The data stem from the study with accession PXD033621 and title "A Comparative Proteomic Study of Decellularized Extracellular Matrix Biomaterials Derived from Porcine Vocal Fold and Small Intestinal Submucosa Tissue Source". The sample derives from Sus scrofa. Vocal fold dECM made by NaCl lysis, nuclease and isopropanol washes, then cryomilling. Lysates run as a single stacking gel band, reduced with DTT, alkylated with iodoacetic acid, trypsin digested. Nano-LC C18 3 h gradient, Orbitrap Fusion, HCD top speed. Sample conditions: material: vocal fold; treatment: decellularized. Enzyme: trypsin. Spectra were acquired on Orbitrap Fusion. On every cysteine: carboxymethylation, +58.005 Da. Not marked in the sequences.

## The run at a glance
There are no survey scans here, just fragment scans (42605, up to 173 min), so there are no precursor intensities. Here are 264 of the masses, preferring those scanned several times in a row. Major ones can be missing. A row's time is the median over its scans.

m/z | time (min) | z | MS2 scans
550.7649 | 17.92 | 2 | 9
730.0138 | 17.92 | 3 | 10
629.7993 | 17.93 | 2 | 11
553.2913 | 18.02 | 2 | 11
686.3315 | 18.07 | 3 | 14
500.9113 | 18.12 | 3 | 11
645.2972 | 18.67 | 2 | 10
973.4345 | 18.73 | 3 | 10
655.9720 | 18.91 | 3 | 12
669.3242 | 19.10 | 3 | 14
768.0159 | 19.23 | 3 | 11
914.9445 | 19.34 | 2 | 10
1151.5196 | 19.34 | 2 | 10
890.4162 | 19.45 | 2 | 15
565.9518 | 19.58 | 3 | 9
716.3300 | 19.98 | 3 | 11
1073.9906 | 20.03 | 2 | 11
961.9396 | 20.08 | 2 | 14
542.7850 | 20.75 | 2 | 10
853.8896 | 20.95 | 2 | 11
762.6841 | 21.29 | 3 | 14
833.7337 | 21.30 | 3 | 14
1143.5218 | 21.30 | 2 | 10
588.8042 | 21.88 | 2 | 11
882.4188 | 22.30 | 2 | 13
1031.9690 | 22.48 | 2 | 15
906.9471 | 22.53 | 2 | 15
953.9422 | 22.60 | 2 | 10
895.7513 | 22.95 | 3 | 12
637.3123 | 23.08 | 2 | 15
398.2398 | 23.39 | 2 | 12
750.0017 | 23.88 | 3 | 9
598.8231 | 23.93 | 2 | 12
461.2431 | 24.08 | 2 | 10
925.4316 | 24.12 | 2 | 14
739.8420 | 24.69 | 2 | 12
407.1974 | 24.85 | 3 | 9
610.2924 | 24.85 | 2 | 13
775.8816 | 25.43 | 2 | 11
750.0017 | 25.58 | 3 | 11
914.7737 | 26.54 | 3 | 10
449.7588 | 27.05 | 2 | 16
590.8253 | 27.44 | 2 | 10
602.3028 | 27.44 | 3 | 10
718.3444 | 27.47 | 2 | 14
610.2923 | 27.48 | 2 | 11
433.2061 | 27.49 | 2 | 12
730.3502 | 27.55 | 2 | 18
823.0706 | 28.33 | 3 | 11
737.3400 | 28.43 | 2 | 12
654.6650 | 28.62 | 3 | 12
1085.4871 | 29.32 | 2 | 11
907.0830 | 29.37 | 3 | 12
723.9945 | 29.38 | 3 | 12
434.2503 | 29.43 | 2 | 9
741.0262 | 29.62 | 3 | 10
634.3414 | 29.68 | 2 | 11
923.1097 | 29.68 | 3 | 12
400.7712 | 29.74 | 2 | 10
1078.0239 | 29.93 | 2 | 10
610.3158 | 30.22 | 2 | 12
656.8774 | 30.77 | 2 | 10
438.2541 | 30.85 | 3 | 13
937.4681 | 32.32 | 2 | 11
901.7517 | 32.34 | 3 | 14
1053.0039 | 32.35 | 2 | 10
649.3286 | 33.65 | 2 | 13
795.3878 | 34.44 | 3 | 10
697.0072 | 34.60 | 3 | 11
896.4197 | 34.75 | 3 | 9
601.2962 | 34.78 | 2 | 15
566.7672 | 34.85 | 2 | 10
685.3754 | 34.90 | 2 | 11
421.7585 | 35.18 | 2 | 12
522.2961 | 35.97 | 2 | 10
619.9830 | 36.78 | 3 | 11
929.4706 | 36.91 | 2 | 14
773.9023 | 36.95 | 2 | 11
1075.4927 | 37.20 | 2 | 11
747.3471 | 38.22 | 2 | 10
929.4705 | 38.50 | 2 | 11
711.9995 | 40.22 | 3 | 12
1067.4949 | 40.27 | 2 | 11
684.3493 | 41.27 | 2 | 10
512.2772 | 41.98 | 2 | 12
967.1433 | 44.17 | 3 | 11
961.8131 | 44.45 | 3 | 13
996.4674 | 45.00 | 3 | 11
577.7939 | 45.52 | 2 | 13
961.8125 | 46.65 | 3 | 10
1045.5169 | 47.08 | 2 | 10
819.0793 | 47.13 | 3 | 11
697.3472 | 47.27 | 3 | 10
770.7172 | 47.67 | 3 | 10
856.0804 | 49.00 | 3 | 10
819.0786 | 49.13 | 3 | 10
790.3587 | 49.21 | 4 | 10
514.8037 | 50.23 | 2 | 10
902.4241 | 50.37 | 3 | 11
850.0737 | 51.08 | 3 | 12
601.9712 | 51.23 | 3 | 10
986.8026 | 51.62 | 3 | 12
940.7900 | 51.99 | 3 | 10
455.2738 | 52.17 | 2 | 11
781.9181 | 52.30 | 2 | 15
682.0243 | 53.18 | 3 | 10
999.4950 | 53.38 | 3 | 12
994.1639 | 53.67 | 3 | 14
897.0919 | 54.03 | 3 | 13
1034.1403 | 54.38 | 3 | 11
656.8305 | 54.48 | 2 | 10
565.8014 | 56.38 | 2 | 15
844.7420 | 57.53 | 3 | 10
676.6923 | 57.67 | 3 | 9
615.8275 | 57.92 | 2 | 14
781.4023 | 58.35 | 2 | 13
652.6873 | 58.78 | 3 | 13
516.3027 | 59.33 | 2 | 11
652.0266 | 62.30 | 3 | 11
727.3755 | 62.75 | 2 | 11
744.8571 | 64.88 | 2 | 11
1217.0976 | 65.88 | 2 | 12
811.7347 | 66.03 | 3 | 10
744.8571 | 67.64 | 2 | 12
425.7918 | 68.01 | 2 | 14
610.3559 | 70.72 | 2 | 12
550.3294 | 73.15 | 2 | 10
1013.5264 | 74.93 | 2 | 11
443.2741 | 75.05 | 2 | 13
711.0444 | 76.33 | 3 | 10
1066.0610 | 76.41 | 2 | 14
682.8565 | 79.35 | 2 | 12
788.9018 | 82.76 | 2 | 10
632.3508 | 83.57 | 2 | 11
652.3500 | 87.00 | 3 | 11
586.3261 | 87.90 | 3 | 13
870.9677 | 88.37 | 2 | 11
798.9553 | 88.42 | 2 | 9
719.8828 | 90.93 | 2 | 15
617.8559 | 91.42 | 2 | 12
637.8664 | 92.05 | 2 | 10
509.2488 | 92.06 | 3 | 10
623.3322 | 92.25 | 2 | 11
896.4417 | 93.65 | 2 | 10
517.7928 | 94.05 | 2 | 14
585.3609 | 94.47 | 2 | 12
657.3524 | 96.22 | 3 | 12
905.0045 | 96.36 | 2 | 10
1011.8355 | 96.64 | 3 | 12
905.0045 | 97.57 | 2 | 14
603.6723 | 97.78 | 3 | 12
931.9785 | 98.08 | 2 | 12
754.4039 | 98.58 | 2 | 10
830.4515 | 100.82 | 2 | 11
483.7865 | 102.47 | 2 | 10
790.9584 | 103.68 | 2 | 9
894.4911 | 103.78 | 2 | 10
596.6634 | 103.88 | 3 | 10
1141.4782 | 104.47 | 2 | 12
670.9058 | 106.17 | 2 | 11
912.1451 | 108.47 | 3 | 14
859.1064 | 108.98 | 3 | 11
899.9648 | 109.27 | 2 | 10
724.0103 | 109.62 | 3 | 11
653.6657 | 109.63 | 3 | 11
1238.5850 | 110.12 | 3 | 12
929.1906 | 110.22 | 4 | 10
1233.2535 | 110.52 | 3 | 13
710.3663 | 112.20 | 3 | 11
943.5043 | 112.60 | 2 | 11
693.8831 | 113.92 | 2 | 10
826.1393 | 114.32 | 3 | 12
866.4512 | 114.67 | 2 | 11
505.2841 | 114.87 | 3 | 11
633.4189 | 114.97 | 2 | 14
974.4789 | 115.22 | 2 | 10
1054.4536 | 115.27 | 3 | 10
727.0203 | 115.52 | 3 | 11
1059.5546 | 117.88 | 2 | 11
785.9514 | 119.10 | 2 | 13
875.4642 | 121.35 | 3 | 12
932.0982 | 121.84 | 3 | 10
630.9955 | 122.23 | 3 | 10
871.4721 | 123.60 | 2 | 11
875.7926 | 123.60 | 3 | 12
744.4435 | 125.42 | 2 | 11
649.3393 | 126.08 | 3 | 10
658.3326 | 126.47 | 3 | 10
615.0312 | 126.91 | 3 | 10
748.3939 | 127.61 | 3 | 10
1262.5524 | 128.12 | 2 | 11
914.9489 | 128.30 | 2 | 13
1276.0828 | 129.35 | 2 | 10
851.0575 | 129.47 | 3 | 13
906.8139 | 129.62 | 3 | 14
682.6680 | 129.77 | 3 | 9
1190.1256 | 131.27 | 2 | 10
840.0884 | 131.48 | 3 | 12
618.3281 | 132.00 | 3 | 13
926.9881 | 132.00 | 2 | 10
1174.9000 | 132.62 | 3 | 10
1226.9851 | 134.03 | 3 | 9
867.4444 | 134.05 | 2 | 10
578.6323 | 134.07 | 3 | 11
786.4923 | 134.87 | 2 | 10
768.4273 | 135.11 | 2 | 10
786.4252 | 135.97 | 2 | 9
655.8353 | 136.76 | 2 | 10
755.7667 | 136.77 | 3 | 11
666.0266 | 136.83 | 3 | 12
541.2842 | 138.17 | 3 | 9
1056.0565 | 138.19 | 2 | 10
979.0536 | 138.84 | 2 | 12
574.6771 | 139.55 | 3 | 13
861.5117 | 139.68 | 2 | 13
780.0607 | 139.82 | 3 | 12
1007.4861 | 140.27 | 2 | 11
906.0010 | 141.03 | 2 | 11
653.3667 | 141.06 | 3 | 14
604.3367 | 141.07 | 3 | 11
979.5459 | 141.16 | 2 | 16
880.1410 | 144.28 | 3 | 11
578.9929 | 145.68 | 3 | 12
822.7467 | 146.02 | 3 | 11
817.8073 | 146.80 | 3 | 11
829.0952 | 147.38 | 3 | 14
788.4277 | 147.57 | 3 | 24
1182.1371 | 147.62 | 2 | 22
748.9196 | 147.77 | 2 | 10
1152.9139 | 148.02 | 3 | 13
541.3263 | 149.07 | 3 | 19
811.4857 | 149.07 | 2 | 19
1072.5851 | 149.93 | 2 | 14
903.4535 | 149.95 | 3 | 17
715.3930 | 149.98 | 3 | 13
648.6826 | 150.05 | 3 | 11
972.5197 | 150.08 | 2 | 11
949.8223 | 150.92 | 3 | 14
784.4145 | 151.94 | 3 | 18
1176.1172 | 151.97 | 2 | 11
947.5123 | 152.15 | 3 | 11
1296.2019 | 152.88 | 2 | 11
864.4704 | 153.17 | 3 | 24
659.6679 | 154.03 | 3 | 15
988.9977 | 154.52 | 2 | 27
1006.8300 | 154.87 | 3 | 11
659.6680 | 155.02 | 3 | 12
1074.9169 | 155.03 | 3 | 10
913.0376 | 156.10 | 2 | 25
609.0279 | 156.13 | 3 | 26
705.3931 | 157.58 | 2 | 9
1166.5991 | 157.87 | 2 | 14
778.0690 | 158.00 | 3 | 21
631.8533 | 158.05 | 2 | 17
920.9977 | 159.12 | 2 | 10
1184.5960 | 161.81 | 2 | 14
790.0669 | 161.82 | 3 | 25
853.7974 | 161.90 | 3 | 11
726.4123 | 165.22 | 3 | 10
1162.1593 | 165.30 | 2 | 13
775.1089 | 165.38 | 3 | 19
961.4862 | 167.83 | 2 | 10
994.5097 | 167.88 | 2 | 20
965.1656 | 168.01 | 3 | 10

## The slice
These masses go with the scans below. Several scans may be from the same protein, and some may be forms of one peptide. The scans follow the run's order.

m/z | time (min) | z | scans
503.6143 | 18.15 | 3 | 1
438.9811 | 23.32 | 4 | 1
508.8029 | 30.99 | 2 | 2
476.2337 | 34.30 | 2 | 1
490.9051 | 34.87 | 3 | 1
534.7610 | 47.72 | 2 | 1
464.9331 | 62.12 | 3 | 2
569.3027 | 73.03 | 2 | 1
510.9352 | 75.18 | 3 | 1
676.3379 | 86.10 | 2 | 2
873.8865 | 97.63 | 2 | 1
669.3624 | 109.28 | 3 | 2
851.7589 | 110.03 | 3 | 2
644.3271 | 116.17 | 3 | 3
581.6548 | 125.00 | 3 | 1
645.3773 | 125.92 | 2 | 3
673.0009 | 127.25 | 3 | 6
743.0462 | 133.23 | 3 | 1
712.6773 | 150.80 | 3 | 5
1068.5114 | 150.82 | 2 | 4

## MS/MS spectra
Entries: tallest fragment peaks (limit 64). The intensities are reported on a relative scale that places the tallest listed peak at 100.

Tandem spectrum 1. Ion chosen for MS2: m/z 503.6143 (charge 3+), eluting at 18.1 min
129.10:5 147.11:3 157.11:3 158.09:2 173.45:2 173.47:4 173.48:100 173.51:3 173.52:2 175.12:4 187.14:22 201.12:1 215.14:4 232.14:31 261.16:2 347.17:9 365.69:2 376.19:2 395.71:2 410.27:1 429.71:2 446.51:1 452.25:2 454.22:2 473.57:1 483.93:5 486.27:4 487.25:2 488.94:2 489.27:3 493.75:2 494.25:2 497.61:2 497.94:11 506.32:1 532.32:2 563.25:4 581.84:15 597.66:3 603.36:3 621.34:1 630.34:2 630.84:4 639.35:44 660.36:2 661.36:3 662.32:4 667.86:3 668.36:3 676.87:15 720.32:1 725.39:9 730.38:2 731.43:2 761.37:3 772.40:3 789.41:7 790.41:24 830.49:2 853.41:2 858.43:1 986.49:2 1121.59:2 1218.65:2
Suggested sequence: RPLRPQVVTDDGR
How sure: confident, 99%
Fragment ions:
| m/z | ion |
|---|---|
| 175.12 | y1+ |
| 232.14 | y2+ |
| 347.17 | y3+ |
| 563.25 | y5+ |
| 662.32 | y6+ |
| 986.49 | y9+ |
| 493.75 | y9++ |
| 676.87 | y12++ |
| 581.84 | b10++ |
| 639.35 | b11++ |
| 667.86 | b12++ |
| 157.11 | y1-H2O+ |
| 158.09 | y1-NH3+ |
| 506.32 | b4-NH3+ |
| 731.43 | b6-NH3+ |
| 830.49 | b7-NH3+ |
| 630.34 | b11-H2O++ |
| 630.84 | b11-NH3++ |
| 497.61 | precursor-H2O+++ |
| 497.94 | precursor-NH3+++ |
| 668.36 | b12++ isotope |

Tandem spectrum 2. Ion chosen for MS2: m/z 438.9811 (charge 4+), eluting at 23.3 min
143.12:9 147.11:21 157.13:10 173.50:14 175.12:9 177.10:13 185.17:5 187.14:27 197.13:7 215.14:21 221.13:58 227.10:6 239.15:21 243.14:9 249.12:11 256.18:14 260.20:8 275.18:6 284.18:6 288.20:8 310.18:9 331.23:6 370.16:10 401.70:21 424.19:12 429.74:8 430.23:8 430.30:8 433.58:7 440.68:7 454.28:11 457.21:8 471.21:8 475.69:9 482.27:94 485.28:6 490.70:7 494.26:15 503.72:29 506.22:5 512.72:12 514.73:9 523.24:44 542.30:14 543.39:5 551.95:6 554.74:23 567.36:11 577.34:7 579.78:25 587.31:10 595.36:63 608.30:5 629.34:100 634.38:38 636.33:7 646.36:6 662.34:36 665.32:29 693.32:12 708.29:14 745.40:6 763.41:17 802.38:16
Suggested sequence: VRPEIINEHGNPSYK
How sure: confident, 99%
Fragment ions:
| m/z | ion |
|---|---|
| 147.11 | y1+ |
| 310.18 | y2+ |
| 494.26 | y4+ |
| 608.30 | y5+ |
| 665.32 | y6+ |
| 802.38 | y7+ |
| 401.70 | y7++ |
| 523.24 | y9++ |
| 579.78 | y10++ |
| 636.33 | y11++ |
| 551.95 | y14+++ |
| 256.18 | b2+ |
| 482.27 | b4+ |
| 595.36 | b5+ |
| 457.21 | y8-H2O++ |
| 514.73 | y9-NH3++ |
| 239.15 | b2-NH3+ |
| 577.34 | b5-H2O+ |
| 454.28 | a4+ |
| 567.36 | a5+ |

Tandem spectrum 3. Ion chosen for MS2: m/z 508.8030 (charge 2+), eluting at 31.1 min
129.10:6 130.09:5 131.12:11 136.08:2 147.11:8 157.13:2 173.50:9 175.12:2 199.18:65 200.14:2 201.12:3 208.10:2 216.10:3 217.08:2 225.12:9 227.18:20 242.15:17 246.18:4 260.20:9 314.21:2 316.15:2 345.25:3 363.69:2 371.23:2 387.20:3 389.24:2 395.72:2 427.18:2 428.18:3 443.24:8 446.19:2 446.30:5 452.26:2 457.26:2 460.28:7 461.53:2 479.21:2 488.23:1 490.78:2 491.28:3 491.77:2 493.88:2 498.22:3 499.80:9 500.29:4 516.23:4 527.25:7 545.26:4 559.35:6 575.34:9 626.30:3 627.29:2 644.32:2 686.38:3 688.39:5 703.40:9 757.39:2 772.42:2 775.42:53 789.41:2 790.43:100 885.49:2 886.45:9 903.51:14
Suggested sequence: LLSQETVVK
How sure: confident, 99%
Fragment ions:
| m/z | ion |
|---|---|
| 147.11 | y1+ |
| 246.18 | y2+ |
| 345.25 | y3+ |
| 446.30 | y4+ |
| 575.34 | y5+ |
| 703.40 | y6+ |
| 790.43 | y7+ |
| 395.72 | y7++ |
| 452.26 | y8++ |
| 227.18 | b2+ |
| 314.21 | b3+ |
| 129.10 | y1-H2O+ |
| 130.09 | y1-NH3+ |
| 686.38 | y6-NH3+ |
| 772.42 | y7-H2O+ |
| 387.20 | y7-NH3++ |
| 199.18 | a2+ |
| 499.80 | precursor-H2O++ |
| 500.29 | precursor-NH3++ |
| 201.12 | int LS |
| 216.10 | int SQ |
| 446.19 | int SQET |

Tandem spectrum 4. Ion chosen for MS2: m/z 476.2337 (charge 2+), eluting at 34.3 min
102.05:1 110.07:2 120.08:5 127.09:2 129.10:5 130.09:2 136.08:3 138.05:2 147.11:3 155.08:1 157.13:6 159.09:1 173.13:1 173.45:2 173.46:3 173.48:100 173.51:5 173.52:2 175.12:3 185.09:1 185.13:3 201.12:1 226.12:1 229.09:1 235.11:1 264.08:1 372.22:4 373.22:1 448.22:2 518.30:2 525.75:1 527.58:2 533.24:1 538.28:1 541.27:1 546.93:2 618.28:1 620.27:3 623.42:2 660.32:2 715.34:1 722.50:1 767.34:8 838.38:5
Suggested sequence: IAFSCPQK
How sure: confident, 99%
Fragment ions:
| m/z | ion |
|---|---|
| 147.11 | y1+ |
| 372.22 | y3+ |
| 533.24 | y4+ |
| 620.27 | y5+ |
| 767.34 | y6+ |
| 838.38 | y7+ |
| 185.13 | b2+ |
| 129.10 | y1-H2O+ |
| 130.09 | y1-NH3+ |
| 157.13 | a2+ |
| 120.08 | F immonium |

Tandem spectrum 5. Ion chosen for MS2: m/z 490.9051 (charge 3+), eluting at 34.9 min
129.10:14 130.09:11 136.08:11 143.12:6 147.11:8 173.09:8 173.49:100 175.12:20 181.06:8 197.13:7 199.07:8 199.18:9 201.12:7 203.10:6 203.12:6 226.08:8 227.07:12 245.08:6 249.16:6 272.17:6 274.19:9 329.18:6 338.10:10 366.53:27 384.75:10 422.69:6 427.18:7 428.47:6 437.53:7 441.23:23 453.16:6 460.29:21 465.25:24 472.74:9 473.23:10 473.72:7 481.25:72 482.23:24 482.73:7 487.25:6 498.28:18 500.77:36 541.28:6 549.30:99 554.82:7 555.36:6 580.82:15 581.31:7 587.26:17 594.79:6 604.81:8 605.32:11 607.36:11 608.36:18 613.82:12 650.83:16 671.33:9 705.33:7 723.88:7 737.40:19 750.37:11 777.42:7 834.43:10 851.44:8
Suggested sequence: EDEPACGRPLGIR
How sure: confident, 99%
Fragment ions:
| m/z | ion |
|---|---|
| 175.12 | y1+ |
| 555.36 | y5+ |
| 384.75 | y7++ |
| 465.25 | y8++ |
| 500.77 | y9++ |
| 549.30 | y10++ |
| 366.53 | y10+++ |
| 613.82 | y11++ |
| 671.33 | y12++ |
| 245.08 | b2+ |
| 604.81 | y11-H2O++ |
| 605.32 | y11-NH3++ |
| 227.07 | b2-H2O+ |
| 453.16 | b4-H2O+ |

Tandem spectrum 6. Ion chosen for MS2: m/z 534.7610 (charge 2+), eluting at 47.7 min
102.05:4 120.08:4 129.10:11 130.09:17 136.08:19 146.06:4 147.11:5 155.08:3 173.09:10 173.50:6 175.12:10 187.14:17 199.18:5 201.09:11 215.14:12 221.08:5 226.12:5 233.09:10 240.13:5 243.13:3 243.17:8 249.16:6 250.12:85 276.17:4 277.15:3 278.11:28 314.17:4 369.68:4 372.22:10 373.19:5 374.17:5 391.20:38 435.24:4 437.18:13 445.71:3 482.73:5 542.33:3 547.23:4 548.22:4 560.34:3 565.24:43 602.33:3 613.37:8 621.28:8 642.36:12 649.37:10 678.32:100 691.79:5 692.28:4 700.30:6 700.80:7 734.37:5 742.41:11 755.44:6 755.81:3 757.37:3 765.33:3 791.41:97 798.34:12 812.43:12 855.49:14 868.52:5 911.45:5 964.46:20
Suggested sequence: NYLLQCTR
How sure: confident, 99%
Fragment ions:
| m/z | ion |
|---|---|
| 175.12 | y1+ |
| 276.17 | y2+ |
| 437.18 | y3+ |
| 565.24 | y4+ |
| 678.32 | y5+ |
| 791.41 | y6+ |
| 278.11 | b2+ |
| 391.20 | b3+ |
| 547.23 | y4-H2O+ |
| 548.22 | y4-NH3+ |
| 373.19 | b3-H2O+ |
| 374.17 | b3-NH3+ |
| 250.12 | a2+ |
| 249.16 | int YL-CO |
| 277.15 | int YL |
| 136.08 | Y immonium |

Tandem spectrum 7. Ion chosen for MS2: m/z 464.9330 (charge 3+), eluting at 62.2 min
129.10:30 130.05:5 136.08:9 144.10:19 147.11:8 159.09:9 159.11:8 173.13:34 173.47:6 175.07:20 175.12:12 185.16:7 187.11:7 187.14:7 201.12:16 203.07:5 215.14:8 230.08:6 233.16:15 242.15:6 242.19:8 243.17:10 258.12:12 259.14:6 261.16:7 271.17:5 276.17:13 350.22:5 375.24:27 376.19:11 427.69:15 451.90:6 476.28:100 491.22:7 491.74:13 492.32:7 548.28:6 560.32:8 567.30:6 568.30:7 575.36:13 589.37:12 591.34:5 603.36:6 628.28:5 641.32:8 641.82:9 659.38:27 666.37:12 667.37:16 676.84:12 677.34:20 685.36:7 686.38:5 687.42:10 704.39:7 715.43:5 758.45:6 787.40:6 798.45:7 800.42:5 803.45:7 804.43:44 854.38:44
Suggested sequence: KLSFVNDLTVTR
How sure: confident, 99%
Fragment ions:
| m/z | ion |
|---|---|
| 175.12 | y1+ |
| 276.17 | y2+ |
| 375.24 | y3+ |
| 589.37 | y5+ |
| 704.39 | y6+ |
| 242.19 | b2+ |
| 476.28 | b4+ |
| 575.36 | b5+ |
| 804.43 | b7+ |
| 259.14 | y2-NH3+ |
| 686.38 | y6-H2O+ |
| 800.42 | y7-H2O+ |
| 567.30 | y10-H2O++ |
| 787.40 | b7-NH3+ |

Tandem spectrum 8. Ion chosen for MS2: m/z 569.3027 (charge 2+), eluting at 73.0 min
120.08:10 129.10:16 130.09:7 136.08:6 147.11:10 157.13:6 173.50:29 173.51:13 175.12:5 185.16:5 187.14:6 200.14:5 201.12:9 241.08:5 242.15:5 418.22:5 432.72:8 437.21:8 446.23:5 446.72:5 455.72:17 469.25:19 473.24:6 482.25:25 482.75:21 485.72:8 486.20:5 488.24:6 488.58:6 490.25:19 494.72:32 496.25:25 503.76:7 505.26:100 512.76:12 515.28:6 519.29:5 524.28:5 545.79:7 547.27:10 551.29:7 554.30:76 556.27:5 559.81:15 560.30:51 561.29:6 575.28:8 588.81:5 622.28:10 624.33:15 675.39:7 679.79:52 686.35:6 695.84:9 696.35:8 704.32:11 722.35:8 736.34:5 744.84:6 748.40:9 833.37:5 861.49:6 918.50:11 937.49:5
Suggested sequence: no reliable match

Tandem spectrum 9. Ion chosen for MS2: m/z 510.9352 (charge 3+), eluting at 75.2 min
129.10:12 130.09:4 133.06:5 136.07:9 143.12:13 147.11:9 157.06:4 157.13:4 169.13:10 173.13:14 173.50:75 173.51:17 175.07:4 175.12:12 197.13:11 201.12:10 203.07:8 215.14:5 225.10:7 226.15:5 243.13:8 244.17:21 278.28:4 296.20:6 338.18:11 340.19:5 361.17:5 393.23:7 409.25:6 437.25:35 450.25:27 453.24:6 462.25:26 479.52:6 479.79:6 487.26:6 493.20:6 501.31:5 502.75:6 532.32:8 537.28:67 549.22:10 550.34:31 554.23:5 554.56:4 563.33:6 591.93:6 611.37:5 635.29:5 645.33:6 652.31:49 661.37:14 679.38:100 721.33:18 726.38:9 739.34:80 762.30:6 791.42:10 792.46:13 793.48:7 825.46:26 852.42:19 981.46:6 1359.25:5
Suggested sequence: HSLVLELSDSGAFR
How sure: confident, 99%
Fragment ions:
| m/z | ion |
|---|---|
| 175.12 | y1+ |
| 393.23 | y3+ |
| 450.25 | y4+ |
| 537.28 | y5+ |
| 652.31 | y6+ |
| 739.34 | y7+ |
| 852.42 | y8+ |
| 981.46 | y9+ |
| 225.10 | b2+ |
| 338.18 | b3+ |
| 437.25 | b4+ |
| 550.34 | b5+ |
| 679.38 | b6+ |
| 340.19 | b6++ |
| 792.46 | b7+ |
| 635.29 | y6-NH3+ |
| 721.33 | y7-H2O+ |
| 361.17 | y7-H2O++ |
| 645.33 | y12-NH3++ |
| 532.32 | b5-H2O+ |
| 661.37 | b6-H2O+ |
| 173.13 | int SL-CO |
| 175.07 | int SD-CO |
| 201.12 | int SL |
| 203.07 | int SD |
| 215.14 | int LE-CO |
| 243.13 | int LE |

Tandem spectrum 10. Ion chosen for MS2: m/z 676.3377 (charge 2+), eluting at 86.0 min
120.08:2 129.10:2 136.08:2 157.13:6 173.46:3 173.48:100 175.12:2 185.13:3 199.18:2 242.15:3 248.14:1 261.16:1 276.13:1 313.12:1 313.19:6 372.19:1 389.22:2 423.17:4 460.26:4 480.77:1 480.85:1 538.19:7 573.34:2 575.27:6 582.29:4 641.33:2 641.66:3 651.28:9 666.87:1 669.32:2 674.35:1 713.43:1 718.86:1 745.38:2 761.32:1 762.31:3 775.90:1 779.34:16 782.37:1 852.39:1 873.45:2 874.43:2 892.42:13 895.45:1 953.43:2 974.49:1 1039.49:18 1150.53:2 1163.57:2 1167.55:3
Suggested sequence: ALQFLQIDSCR
How sure: confident, 99%
Fragment ions:
| m/z | ion |
|---|---|
| 175.12 | y1+ |
| 423.17 | y3+ |
| 538.19 | y4+ |
| 651.28 | y5+ |
| 779.34 | y6+ |
| 892.42 | y7+ |
| 1039.49 | y8+ |
| 1167.55 | y9+ |
| 185.13 | b2+ |
| 313.19 | b3+ |
| 460.26 | b4+ |
| 573.34 | b5+ |
| 761.32 | y6-H2O+ |
| 762.31 | y6-NH3+ |
| 1150.53 | y9-NH3+ |
| 575.27 | y9-H2O++ |
| 157.13 | a2+ |
| 242.15 | int LQ |
| 248.14 | int QF-CO |
| 261.16 | int FL |
| 276.13 | int QF |
| 389.22 | int LQF |
| 120.08 | F immonium |

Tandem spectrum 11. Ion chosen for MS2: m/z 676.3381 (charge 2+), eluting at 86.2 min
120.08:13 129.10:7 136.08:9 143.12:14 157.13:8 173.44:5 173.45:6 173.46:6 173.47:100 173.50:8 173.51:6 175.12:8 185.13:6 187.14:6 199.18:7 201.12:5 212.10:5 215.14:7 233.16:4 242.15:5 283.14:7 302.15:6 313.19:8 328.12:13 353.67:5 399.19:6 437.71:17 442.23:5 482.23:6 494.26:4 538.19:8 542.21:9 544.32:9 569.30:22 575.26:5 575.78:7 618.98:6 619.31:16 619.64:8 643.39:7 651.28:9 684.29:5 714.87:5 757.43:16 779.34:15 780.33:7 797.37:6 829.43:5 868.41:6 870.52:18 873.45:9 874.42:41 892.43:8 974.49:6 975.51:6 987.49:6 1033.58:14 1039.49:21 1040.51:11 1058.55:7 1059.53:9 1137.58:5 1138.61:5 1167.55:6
The same precursor as scan 10 and at about the same time. Recurring here: scan 10's b3+, y1+, y4+, y5+, y6+, y7+, y8+ and y9+.
Suggested sequence: ALQFLQIDSCR
How sure: confident, 99%
Fragment ions:
| m/z | ion |
|---|---|
| 175.12 | y1+ |
| 538.19 | y4+ |
| 651.28 | y5+ |
| 779.34 | y6+ |
| 892.43 | y7+ |
| 1039.49 | y8+ |
| 1167.55 | y9+ |
| 185.13 | b2+ |
| 313.19 | b3+ |
| 437.71 | y7-H2O++ |
| 157.13 | a2+ |
| 120.08 | F immonium |

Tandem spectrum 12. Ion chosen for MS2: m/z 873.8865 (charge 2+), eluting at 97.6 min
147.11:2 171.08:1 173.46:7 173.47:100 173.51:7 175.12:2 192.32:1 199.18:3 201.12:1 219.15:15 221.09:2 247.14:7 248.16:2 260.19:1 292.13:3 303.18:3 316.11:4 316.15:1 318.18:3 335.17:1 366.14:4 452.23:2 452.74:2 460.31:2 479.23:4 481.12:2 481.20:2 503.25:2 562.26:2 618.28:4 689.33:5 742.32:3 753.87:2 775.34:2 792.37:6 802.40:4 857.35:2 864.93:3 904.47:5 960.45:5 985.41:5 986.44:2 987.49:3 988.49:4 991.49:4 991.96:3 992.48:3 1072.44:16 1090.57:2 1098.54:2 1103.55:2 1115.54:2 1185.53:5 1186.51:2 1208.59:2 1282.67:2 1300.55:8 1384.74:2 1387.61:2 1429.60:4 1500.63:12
Suggested sequence: FVAEDLSQDCFWTK
How sure: confident, 99%
Fragment ions:
| m/z | ion |
|---|---|
| 147.11 | y1+ |
| 248.16 | y2+ |
| 742.32 | y5+ |
| 857.35 | y6+ |
| 985.41 | y7+ |
| 1072.44 | y8+ |
| 1185.53 | y9+ |
| 1300.55 | y10+ |
| 1429.60 | y11+ |
| 1500.63 | y12+ |
| 247.14 | b2+ |
| 318.18 | b3+ |
| 562.26 | b5+ |
| 219.15 | a2+ |
| 316.11 | int AED |
| 316.15 | int DLS |

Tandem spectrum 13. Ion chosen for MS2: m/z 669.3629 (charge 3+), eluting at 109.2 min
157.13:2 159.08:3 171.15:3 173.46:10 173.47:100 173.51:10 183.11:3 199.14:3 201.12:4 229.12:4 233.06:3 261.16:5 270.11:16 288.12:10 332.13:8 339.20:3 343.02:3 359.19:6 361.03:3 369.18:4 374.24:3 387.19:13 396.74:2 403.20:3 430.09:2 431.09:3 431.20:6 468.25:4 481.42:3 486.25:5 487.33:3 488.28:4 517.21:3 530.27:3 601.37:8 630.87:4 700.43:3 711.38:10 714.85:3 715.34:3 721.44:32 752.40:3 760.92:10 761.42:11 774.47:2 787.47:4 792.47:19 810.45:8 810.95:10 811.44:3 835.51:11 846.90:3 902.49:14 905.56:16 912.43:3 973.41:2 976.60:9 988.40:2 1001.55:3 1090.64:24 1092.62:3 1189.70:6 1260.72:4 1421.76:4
Suggested sequence: GTEVVVCAVNALAPHLLNK
How sure: confident, 99%
Fragment ions:
| m/z | ion |
|---|---|
| 261.16 | y2+ |
| 374.24 | y3+ |
| 487.33 | y4+ |
| 721.44 | y6+ |
| 792.47 | y7+ |
| 396.74 | y7++ |
| 905.56 | y8+ |
| 976.60 | y9+ |
| 1090.64 | y10+ |
| 1189.70 | y11+ |
| 630.87 | y12++ |
| 1421.76 | y13+ |
| 711.38 | y13++ |
| 760.92 | y14++ |
| 810.45 | y15++ |
| 159.08 | b2+ |
| 288.12 | b3+ |
| 387.19 | b4+ |
| 486.25 | b5+ |
| 752.40 | y14-NH3++ |
| 270.11 | b3-H2O+ |
| 369.18 | b4-H2O+ |
| 468.25 | b5-H2O+ |
| 359.19 | a4+ |
| 171.15 | int VV-CO |
| 199.14 | int VV |
| 201.12 | int EV-CO |
| 229.12 | int EV |
| 233.06 | int CA |
| 332.13 | int VCA |
| 431.20 | int VVCA |
| 761.42 | y14++ isotope |
| 810.95 | y15++ isotope |

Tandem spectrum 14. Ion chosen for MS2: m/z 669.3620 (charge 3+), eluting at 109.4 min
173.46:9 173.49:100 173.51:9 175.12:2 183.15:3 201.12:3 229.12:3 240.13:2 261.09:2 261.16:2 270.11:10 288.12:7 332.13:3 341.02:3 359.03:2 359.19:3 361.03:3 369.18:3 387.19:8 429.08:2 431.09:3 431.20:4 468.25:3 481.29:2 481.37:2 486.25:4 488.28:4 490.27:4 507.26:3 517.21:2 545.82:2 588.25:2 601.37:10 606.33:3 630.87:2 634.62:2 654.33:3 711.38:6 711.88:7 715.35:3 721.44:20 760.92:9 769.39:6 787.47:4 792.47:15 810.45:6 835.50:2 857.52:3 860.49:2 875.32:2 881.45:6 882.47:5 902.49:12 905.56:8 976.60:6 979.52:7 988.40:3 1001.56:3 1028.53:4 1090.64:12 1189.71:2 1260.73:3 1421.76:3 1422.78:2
The same precursor as scan 13 and at about the same time. The peaks in common include scan 13's y9+, y10+, y11+, y12++, y13+, y13++, y14++ and y15++.
Suggested sequence: GTEVVVCAVNALAPHLLNK
How sure: confident, 99%
Fragment ions:
| m/z | ion |
|---|---|
| 261.16 | y2+ |
| 721.44 | y6+ |
| 792.47 | y7+ |
| 905.56 | y8+ |
| 976.60 | y9+ |
| 1090.64 | y10+ |
| 545.82 | y10++ |
| 1189.71 | y11+ |
| 1260.73 | y12+ |
| 630.87 | y12++ |
| 1421.76 | y13+ |
| 711.38 | y13++ |
| 760.92 | y14++ |
| 810.45 | y15++ |
| 288.12 | b3+ |
| 387.19 | b4+ |
| 486.25 | b5+ |
| 270.11 | b3-H2O+ |
| 369.18 | b4-H2O+ |
| 468.25 | b5-H2O+ |
| 359.19 | a4+ |
| 332.13 | int VCA |
| 431.20 | int VVCA |
| 711.88 | y13++ isotope |

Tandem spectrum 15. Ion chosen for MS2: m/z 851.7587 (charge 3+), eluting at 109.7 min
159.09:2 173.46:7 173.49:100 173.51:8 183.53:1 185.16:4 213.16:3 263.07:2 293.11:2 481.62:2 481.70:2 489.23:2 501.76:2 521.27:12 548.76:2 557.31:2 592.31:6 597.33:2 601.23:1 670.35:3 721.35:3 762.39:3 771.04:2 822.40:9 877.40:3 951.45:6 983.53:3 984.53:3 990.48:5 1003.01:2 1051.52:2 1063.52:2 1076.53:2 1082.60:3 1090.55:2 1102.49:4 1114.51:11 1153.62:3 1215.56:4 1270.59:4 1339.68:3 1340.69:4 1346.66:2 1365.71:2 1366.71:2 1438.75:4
Suggested sequence: KLEWPLSEVAEGVYETEAPGGYK picked at isotope +1
How sure: confident, 99%
Fragment ions:
| m/z | ion |
|---|---|
| 521.27 | y5+ |
| 592.31 | y6+ |
| 721.35 | y7+ |
| 822.40 | y8+ |
| 951.45 | y9+ |
| 1114.51 | y10+ |
| 1270.59 | y12+ |
| 557.31 | b4+ |
| 983.53 | b8+ |
| 1082.60 | b9+ |
| 1153.62 | b10+ |
| 1339.68 | b12+ |
| 670.35 | b12++ |
| 1438.75 | b13+ |
| 548.76 | y10-H2O++ |
| 597.33 | int PLSEVA |
| 159.09 | W immonium |
| 984.53 | b8+ isotope |
| 1340.69 | b12+ isotope |

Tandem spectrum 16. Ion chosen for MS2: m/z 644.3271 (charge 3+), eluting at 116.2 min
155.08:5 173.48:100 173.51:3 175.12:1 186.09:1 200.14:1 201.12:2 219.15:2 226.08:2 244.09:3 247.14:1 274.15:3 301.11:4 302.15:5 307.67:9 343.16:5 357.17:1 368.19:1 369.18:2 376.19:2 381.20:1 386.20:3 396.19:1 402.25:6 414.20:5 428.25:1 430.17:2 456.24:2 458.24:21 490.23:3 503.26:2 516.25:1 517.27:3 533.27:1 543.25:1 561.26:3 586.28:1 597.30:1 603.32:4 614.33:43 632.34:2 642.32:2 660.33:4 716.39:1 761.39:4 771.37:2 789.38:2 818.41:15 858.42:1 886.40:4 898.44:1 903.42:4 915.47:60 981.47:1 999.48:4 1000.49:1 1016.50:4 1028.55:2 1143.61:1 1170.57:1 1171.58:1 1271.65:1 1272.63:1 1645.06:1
Suggested sequence: GGADLFVENLPGFPDNIR
How sure: confident, 99%
Fragment ions:
| m/z | ion |
|---|---|
| 175.12 | y1+ |
| 402.25 | y3+ |
| 517.27 | y4+ |
| 614.33 | y5+ |
| 307.67 | y5++ |
| 761.39 | y6+ |
| 381.20 | y6++ |
| 818.41 | y7+ |
| 915.47 | y8+ |
| 458.24 | y8++ |
| 1028.55 | y9+ |
| 1271.65 | y11+ |
| 186.09 | b3+ |
| 301.11 | b4+ |
| 414.20 | b5+ |
| 561.26 | b6+ |
| 660.33 | b7+ |
| 789.38 | b8+ |
| 903.42 | b9+ |
| 1016.50 | b10+ |
| 1170.57 | b12+ |
| 597.30 | y5-NH3+ |
| 898.44 | y8-NH3+ |
| 396.19 | b5-H2O+ |
| 543.25 | b6-H2O+ |
| 642.32 | b7-H2O+ |
| 771.37 | b8-H2O+ |
| 886.40 | b9-NH3+ |
| 999.48 | b10-NH3+ |
| 386.20 | a5+ |
| 533.27 | a6+ |
| 632.34 | a7+ |
| 155.08 | int PG |
| 219.15 | int FV-CO |
| 226.08 | int EN-H2O |
| 244.09 | int EN |
| 247.14 | int FV |
| 302.15 | int PGF |
| 343.16 | int VEN |
| 357.17 | int ENL |
| 376.19 | int DLF |
| 490.23 | int FVEN |
| 1171.58 | b12+ isotope |

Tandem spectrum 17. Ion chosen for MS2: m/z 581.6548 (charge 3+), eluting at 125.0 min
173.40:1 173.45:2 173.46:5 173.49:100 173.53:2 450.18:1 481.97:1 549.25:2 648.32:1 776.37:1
Suggested sequence: QIVLTGILEQVVNCR
How sure: fairly confident, 90%
Fragment ions:
| m/z | ion |
|---|---|
| 450.18 | y3+ |
| 549.25 | y4+ |
| 648.32 | y5+ |
| 776.37 | y6+ |

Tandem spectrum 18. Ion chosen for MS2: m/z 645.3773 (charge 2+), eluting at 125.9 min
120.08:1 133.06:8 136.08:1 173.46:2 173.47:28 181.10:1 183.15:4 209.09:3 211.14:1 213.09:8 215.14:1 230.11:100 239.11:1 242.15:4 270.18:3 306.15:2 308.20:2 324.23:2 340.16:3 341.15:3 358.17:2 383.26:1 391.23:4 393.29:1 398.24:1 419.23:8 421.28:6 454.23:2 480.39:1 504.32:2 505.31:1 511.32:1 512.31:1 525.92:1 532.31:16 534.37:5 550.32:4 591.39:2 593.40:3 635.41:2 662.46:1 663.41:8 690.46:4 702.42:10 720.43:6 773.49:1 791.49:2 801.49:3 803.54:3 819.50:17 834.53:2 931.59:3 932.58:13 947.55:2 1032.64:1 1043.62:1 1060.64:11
Suggested sequence: EPPLLLGVLQPN
How sure: confident, 99%
Fragment ions:
| m/z | ion |
|---|---|
| 133.06 | y1+ |
| 230.11 | y2+ |
| 358.17 | y3+ |
| 550.32 | b5+ |
| 663.41 | b6+ |
| 720.43 | b7+ |
| 819.50 | b8+ |
| 932.58 | b9+ |
| 1060.64 | b10+ |
| 213.09 | y2-NH3+ |
| 340.16 | y3-H2O+ |
| 341.15 | y3-NH3+ |
| 454.23 | y4-NH3+ |
| 209.09 | b2-H2O+ |
| 306.15 | b3-H2O+ |
| 419.23 | b4-H2O+ |
| 532.31 | b5-H2O+ |
| 702.42 | b7-H2O+ |
| 801.49 | b8-H2O+ |
| 1043.62 | b10-NH3+ |
| 635.41 | a6+ |
| 1032.64 | a10+ |
| 183.15 | int PL-CO |
| 211.14 | int PL |
| 242.15 | int LQ |
| 270.18 | int LGV |
| 308.20 | int PPL |
| 324.23 | int PLL |
| 383.26 | int LLGV |
| 398.24 | int GVLQ |
| 421.28 | int PPLL |
| 534.37 | int PPLLL |
| 591.39 | int PPLLLG |
| 593.40 | int PLLLGV |

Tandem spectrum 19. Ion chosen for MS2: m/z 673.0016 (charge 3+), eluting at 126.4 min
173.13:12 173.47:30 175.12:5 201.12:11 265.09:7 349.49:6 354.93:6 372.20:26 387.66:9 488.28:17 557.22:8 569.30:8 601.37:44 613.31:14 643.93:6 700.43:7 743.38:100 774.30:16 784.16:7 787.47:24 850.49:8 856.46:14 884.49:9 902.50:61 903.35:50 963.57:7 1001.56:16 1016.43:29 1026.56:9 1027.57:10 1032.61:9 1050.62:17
Suggested sequence: unidentified

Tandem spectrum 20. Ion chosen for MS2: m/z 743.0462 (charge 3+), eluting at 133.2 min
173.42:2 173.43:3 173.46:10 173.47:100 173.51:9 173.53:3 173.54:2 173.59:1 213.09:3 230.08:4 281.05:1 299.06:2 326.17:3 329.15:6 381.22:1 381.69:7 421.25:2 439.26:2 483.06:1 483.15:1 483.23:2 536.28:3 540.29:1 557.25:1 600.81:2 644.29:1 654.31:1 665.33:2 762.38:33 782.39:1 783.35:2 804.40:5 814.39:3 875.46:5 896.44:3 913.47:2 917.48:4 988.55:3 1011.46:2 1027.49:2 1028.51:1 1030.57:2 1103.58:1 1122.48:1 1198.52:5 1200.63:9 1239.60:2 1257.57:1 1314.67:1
Suggested sequence: NDVLDSLGVNPDLLPEDFVR
How sure: confident, 99%
Fragment ions:
| m/z | ion |
|---|---|
| 421.25 | y3+ |
| 536.28 | y4+ |
| 665.33 | y5+ |
| 762.38 | y6+ |
| 381.69 | y6++ |
| 875.46 | y7+ |
| 988.55 | y8+ |
| 1103.58 | y9+ |
| 1200.63 | y10+ |
| 600.81 | y10++ |
| 1314.67 | y11+ |
| 230.08 | b2+ |
| 329.15 | b3+ |
| 557.25 | b5+ |
| 644.29 | b6+ |
| 814.39 | b8+ |
| 913.47 | b9+ |
| 1027.49 | b10+ |
| 1239.60 | b12+ |
| 896.44 | b9-NH3+ |
| 326.17 | int PDL |
| 439.26 | int PDLL |

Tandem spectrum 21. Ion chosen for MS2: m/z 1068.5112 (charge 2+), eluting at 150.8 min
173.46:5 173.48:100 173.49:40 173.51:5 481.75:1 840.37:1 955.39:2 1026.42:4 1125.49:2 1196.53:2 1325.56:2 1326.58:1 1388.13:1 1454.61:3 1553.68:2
Suggested sequence: ILLDQVEEAVADFDECIR
How sure: fairly confident, 90%
Fragment ions:
| m/z | ion |
|---|---|
| 840.37 | y6+ |
| 955.39 | y7+ |
| 1026.42 | y8+ |
| 1125.49 | y9+ |
| 1196.53 | y10+ |
| 1325.56 | y11+ |
| 1454.61 | y12+ |
| 1553.68 | y13+ |

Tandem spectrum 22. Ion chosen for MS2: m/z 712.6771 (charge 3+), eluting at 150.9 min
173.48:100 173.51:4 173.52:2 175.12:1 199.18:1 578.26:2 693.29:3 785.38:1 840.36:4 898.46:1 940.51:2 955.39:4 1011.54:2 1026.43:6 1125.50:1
The same neutral mass as scan 21, at another charge and at about the same time. Shared peaks include scan 21's y6+, y7+, y8+ and y9+.
Suggested sequence: ILLDQVEEAVADFDECIR
How sure: fairly confident, 90%
Fragment ions:
| m/z | ion |
|---|---|
| 175.12 | y1+ |
| 578.26 | y4+ |
| 693.29 | y5+ |
| 840.36 | y6+ |
| 955.39 | y7+ |
| 1026.43 | y8+ |
| 1125.50 | y9+ |
| 940.51 | b8+ |
| 1011.54 | b9+ |
| 199.18 | a2+ |

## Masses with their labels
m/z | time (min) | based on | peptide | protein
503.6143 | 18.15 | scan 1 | RPLRPQVVTDDGR | APMAP
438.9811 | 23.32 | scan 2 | VRPEIINEHGNPSYK | TXNDC12
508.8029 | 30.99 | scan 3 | LLSQETVVK | APMAP
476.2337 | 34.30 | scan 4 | IAFSCPQK | Glyoxalase domain-containing protein 4 (A0A480YQJ2)
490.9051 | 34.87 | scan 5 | EDEPACGRPLGIR | APMAP
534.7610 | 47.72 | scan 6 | NYLLQCTR | Vacuolar protein sorting-associated protein 35 (A0A480X4F2)
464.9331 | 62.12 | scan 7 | KLSFVNDLTVTR | APMAP
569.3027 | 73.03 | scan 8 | unlabelled | -
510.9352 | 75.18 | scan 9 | HSLVLELSDSGAFR | APMAP
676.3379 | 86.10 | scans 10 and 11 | ALQFLQIDSCR | L-fuconate dehydratase (A0A8D0X955)
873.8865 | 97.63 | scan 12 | FVAEDLSQDCFWTK | Protein diaphanous homolog 1 (A0A8D1F640)
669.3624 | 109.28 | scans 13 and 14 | GTEVVVCAVNALAPHLLNK | L-fuconate dehydratase (A0A8D0X955)
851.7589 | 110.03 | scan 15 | KLEWPLSEVAEGVYETEAPGGYK picked at isotope +1 | Glyoxalase domain-containing protein 4 (A0A480YQJ2)
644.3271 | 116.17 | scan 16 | GGADLFVENLPGFPDNIR | APMAP
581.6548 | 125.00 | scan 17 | QIVLTGILEQVVNCR | Vacuolar protein sorting-associated protein 35 (A0A480X4F2)
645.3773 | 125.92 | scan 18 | EPPLLLGVLQPN | APMAP
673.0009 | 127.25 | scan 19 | unlabelled | -
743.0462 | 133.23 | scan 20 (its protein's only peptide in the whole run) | NDVLDSLGVNPDLLPEDFVR | SAE1 (rests on one peptide)
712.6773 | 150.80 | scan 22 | ILLDQVEEAVADFDECIR | TOMM70
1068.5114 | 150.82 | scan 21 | ILLDQVEEAVADFDECIR | TOMM70

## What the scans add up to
- Scans 1, 3, 5, 7, 9, 16 and 18: 7 peptides of Adipocyte plasma membrane-associated protein (APMAP, A0A287A6K7). These scans cover residues 218-230, 280-291, 350-362, 402-413, 498-515, 554-562 and 567-580 of its 622 residues.
- Scans 4 and 15: 2 peptides of Glyoxalase domain-containing protein 4 (A0A480YQJ2). These scans cover residues 123-145 and 223-230 of its 319 residues.
- Scans 6 and 17: 2 peptides of Vacuolar protein sorting-associated protein 35 (A0A480X4F2). These scans cover residues 151-158 and 240-254 of its 796 residues.
- Scans 10, 11, 13 and 14: 2 peptides of L-fuconate dehydratase (A0A8D0X955). These scans cover residues 61-79 and 374-384 of its 496 residues.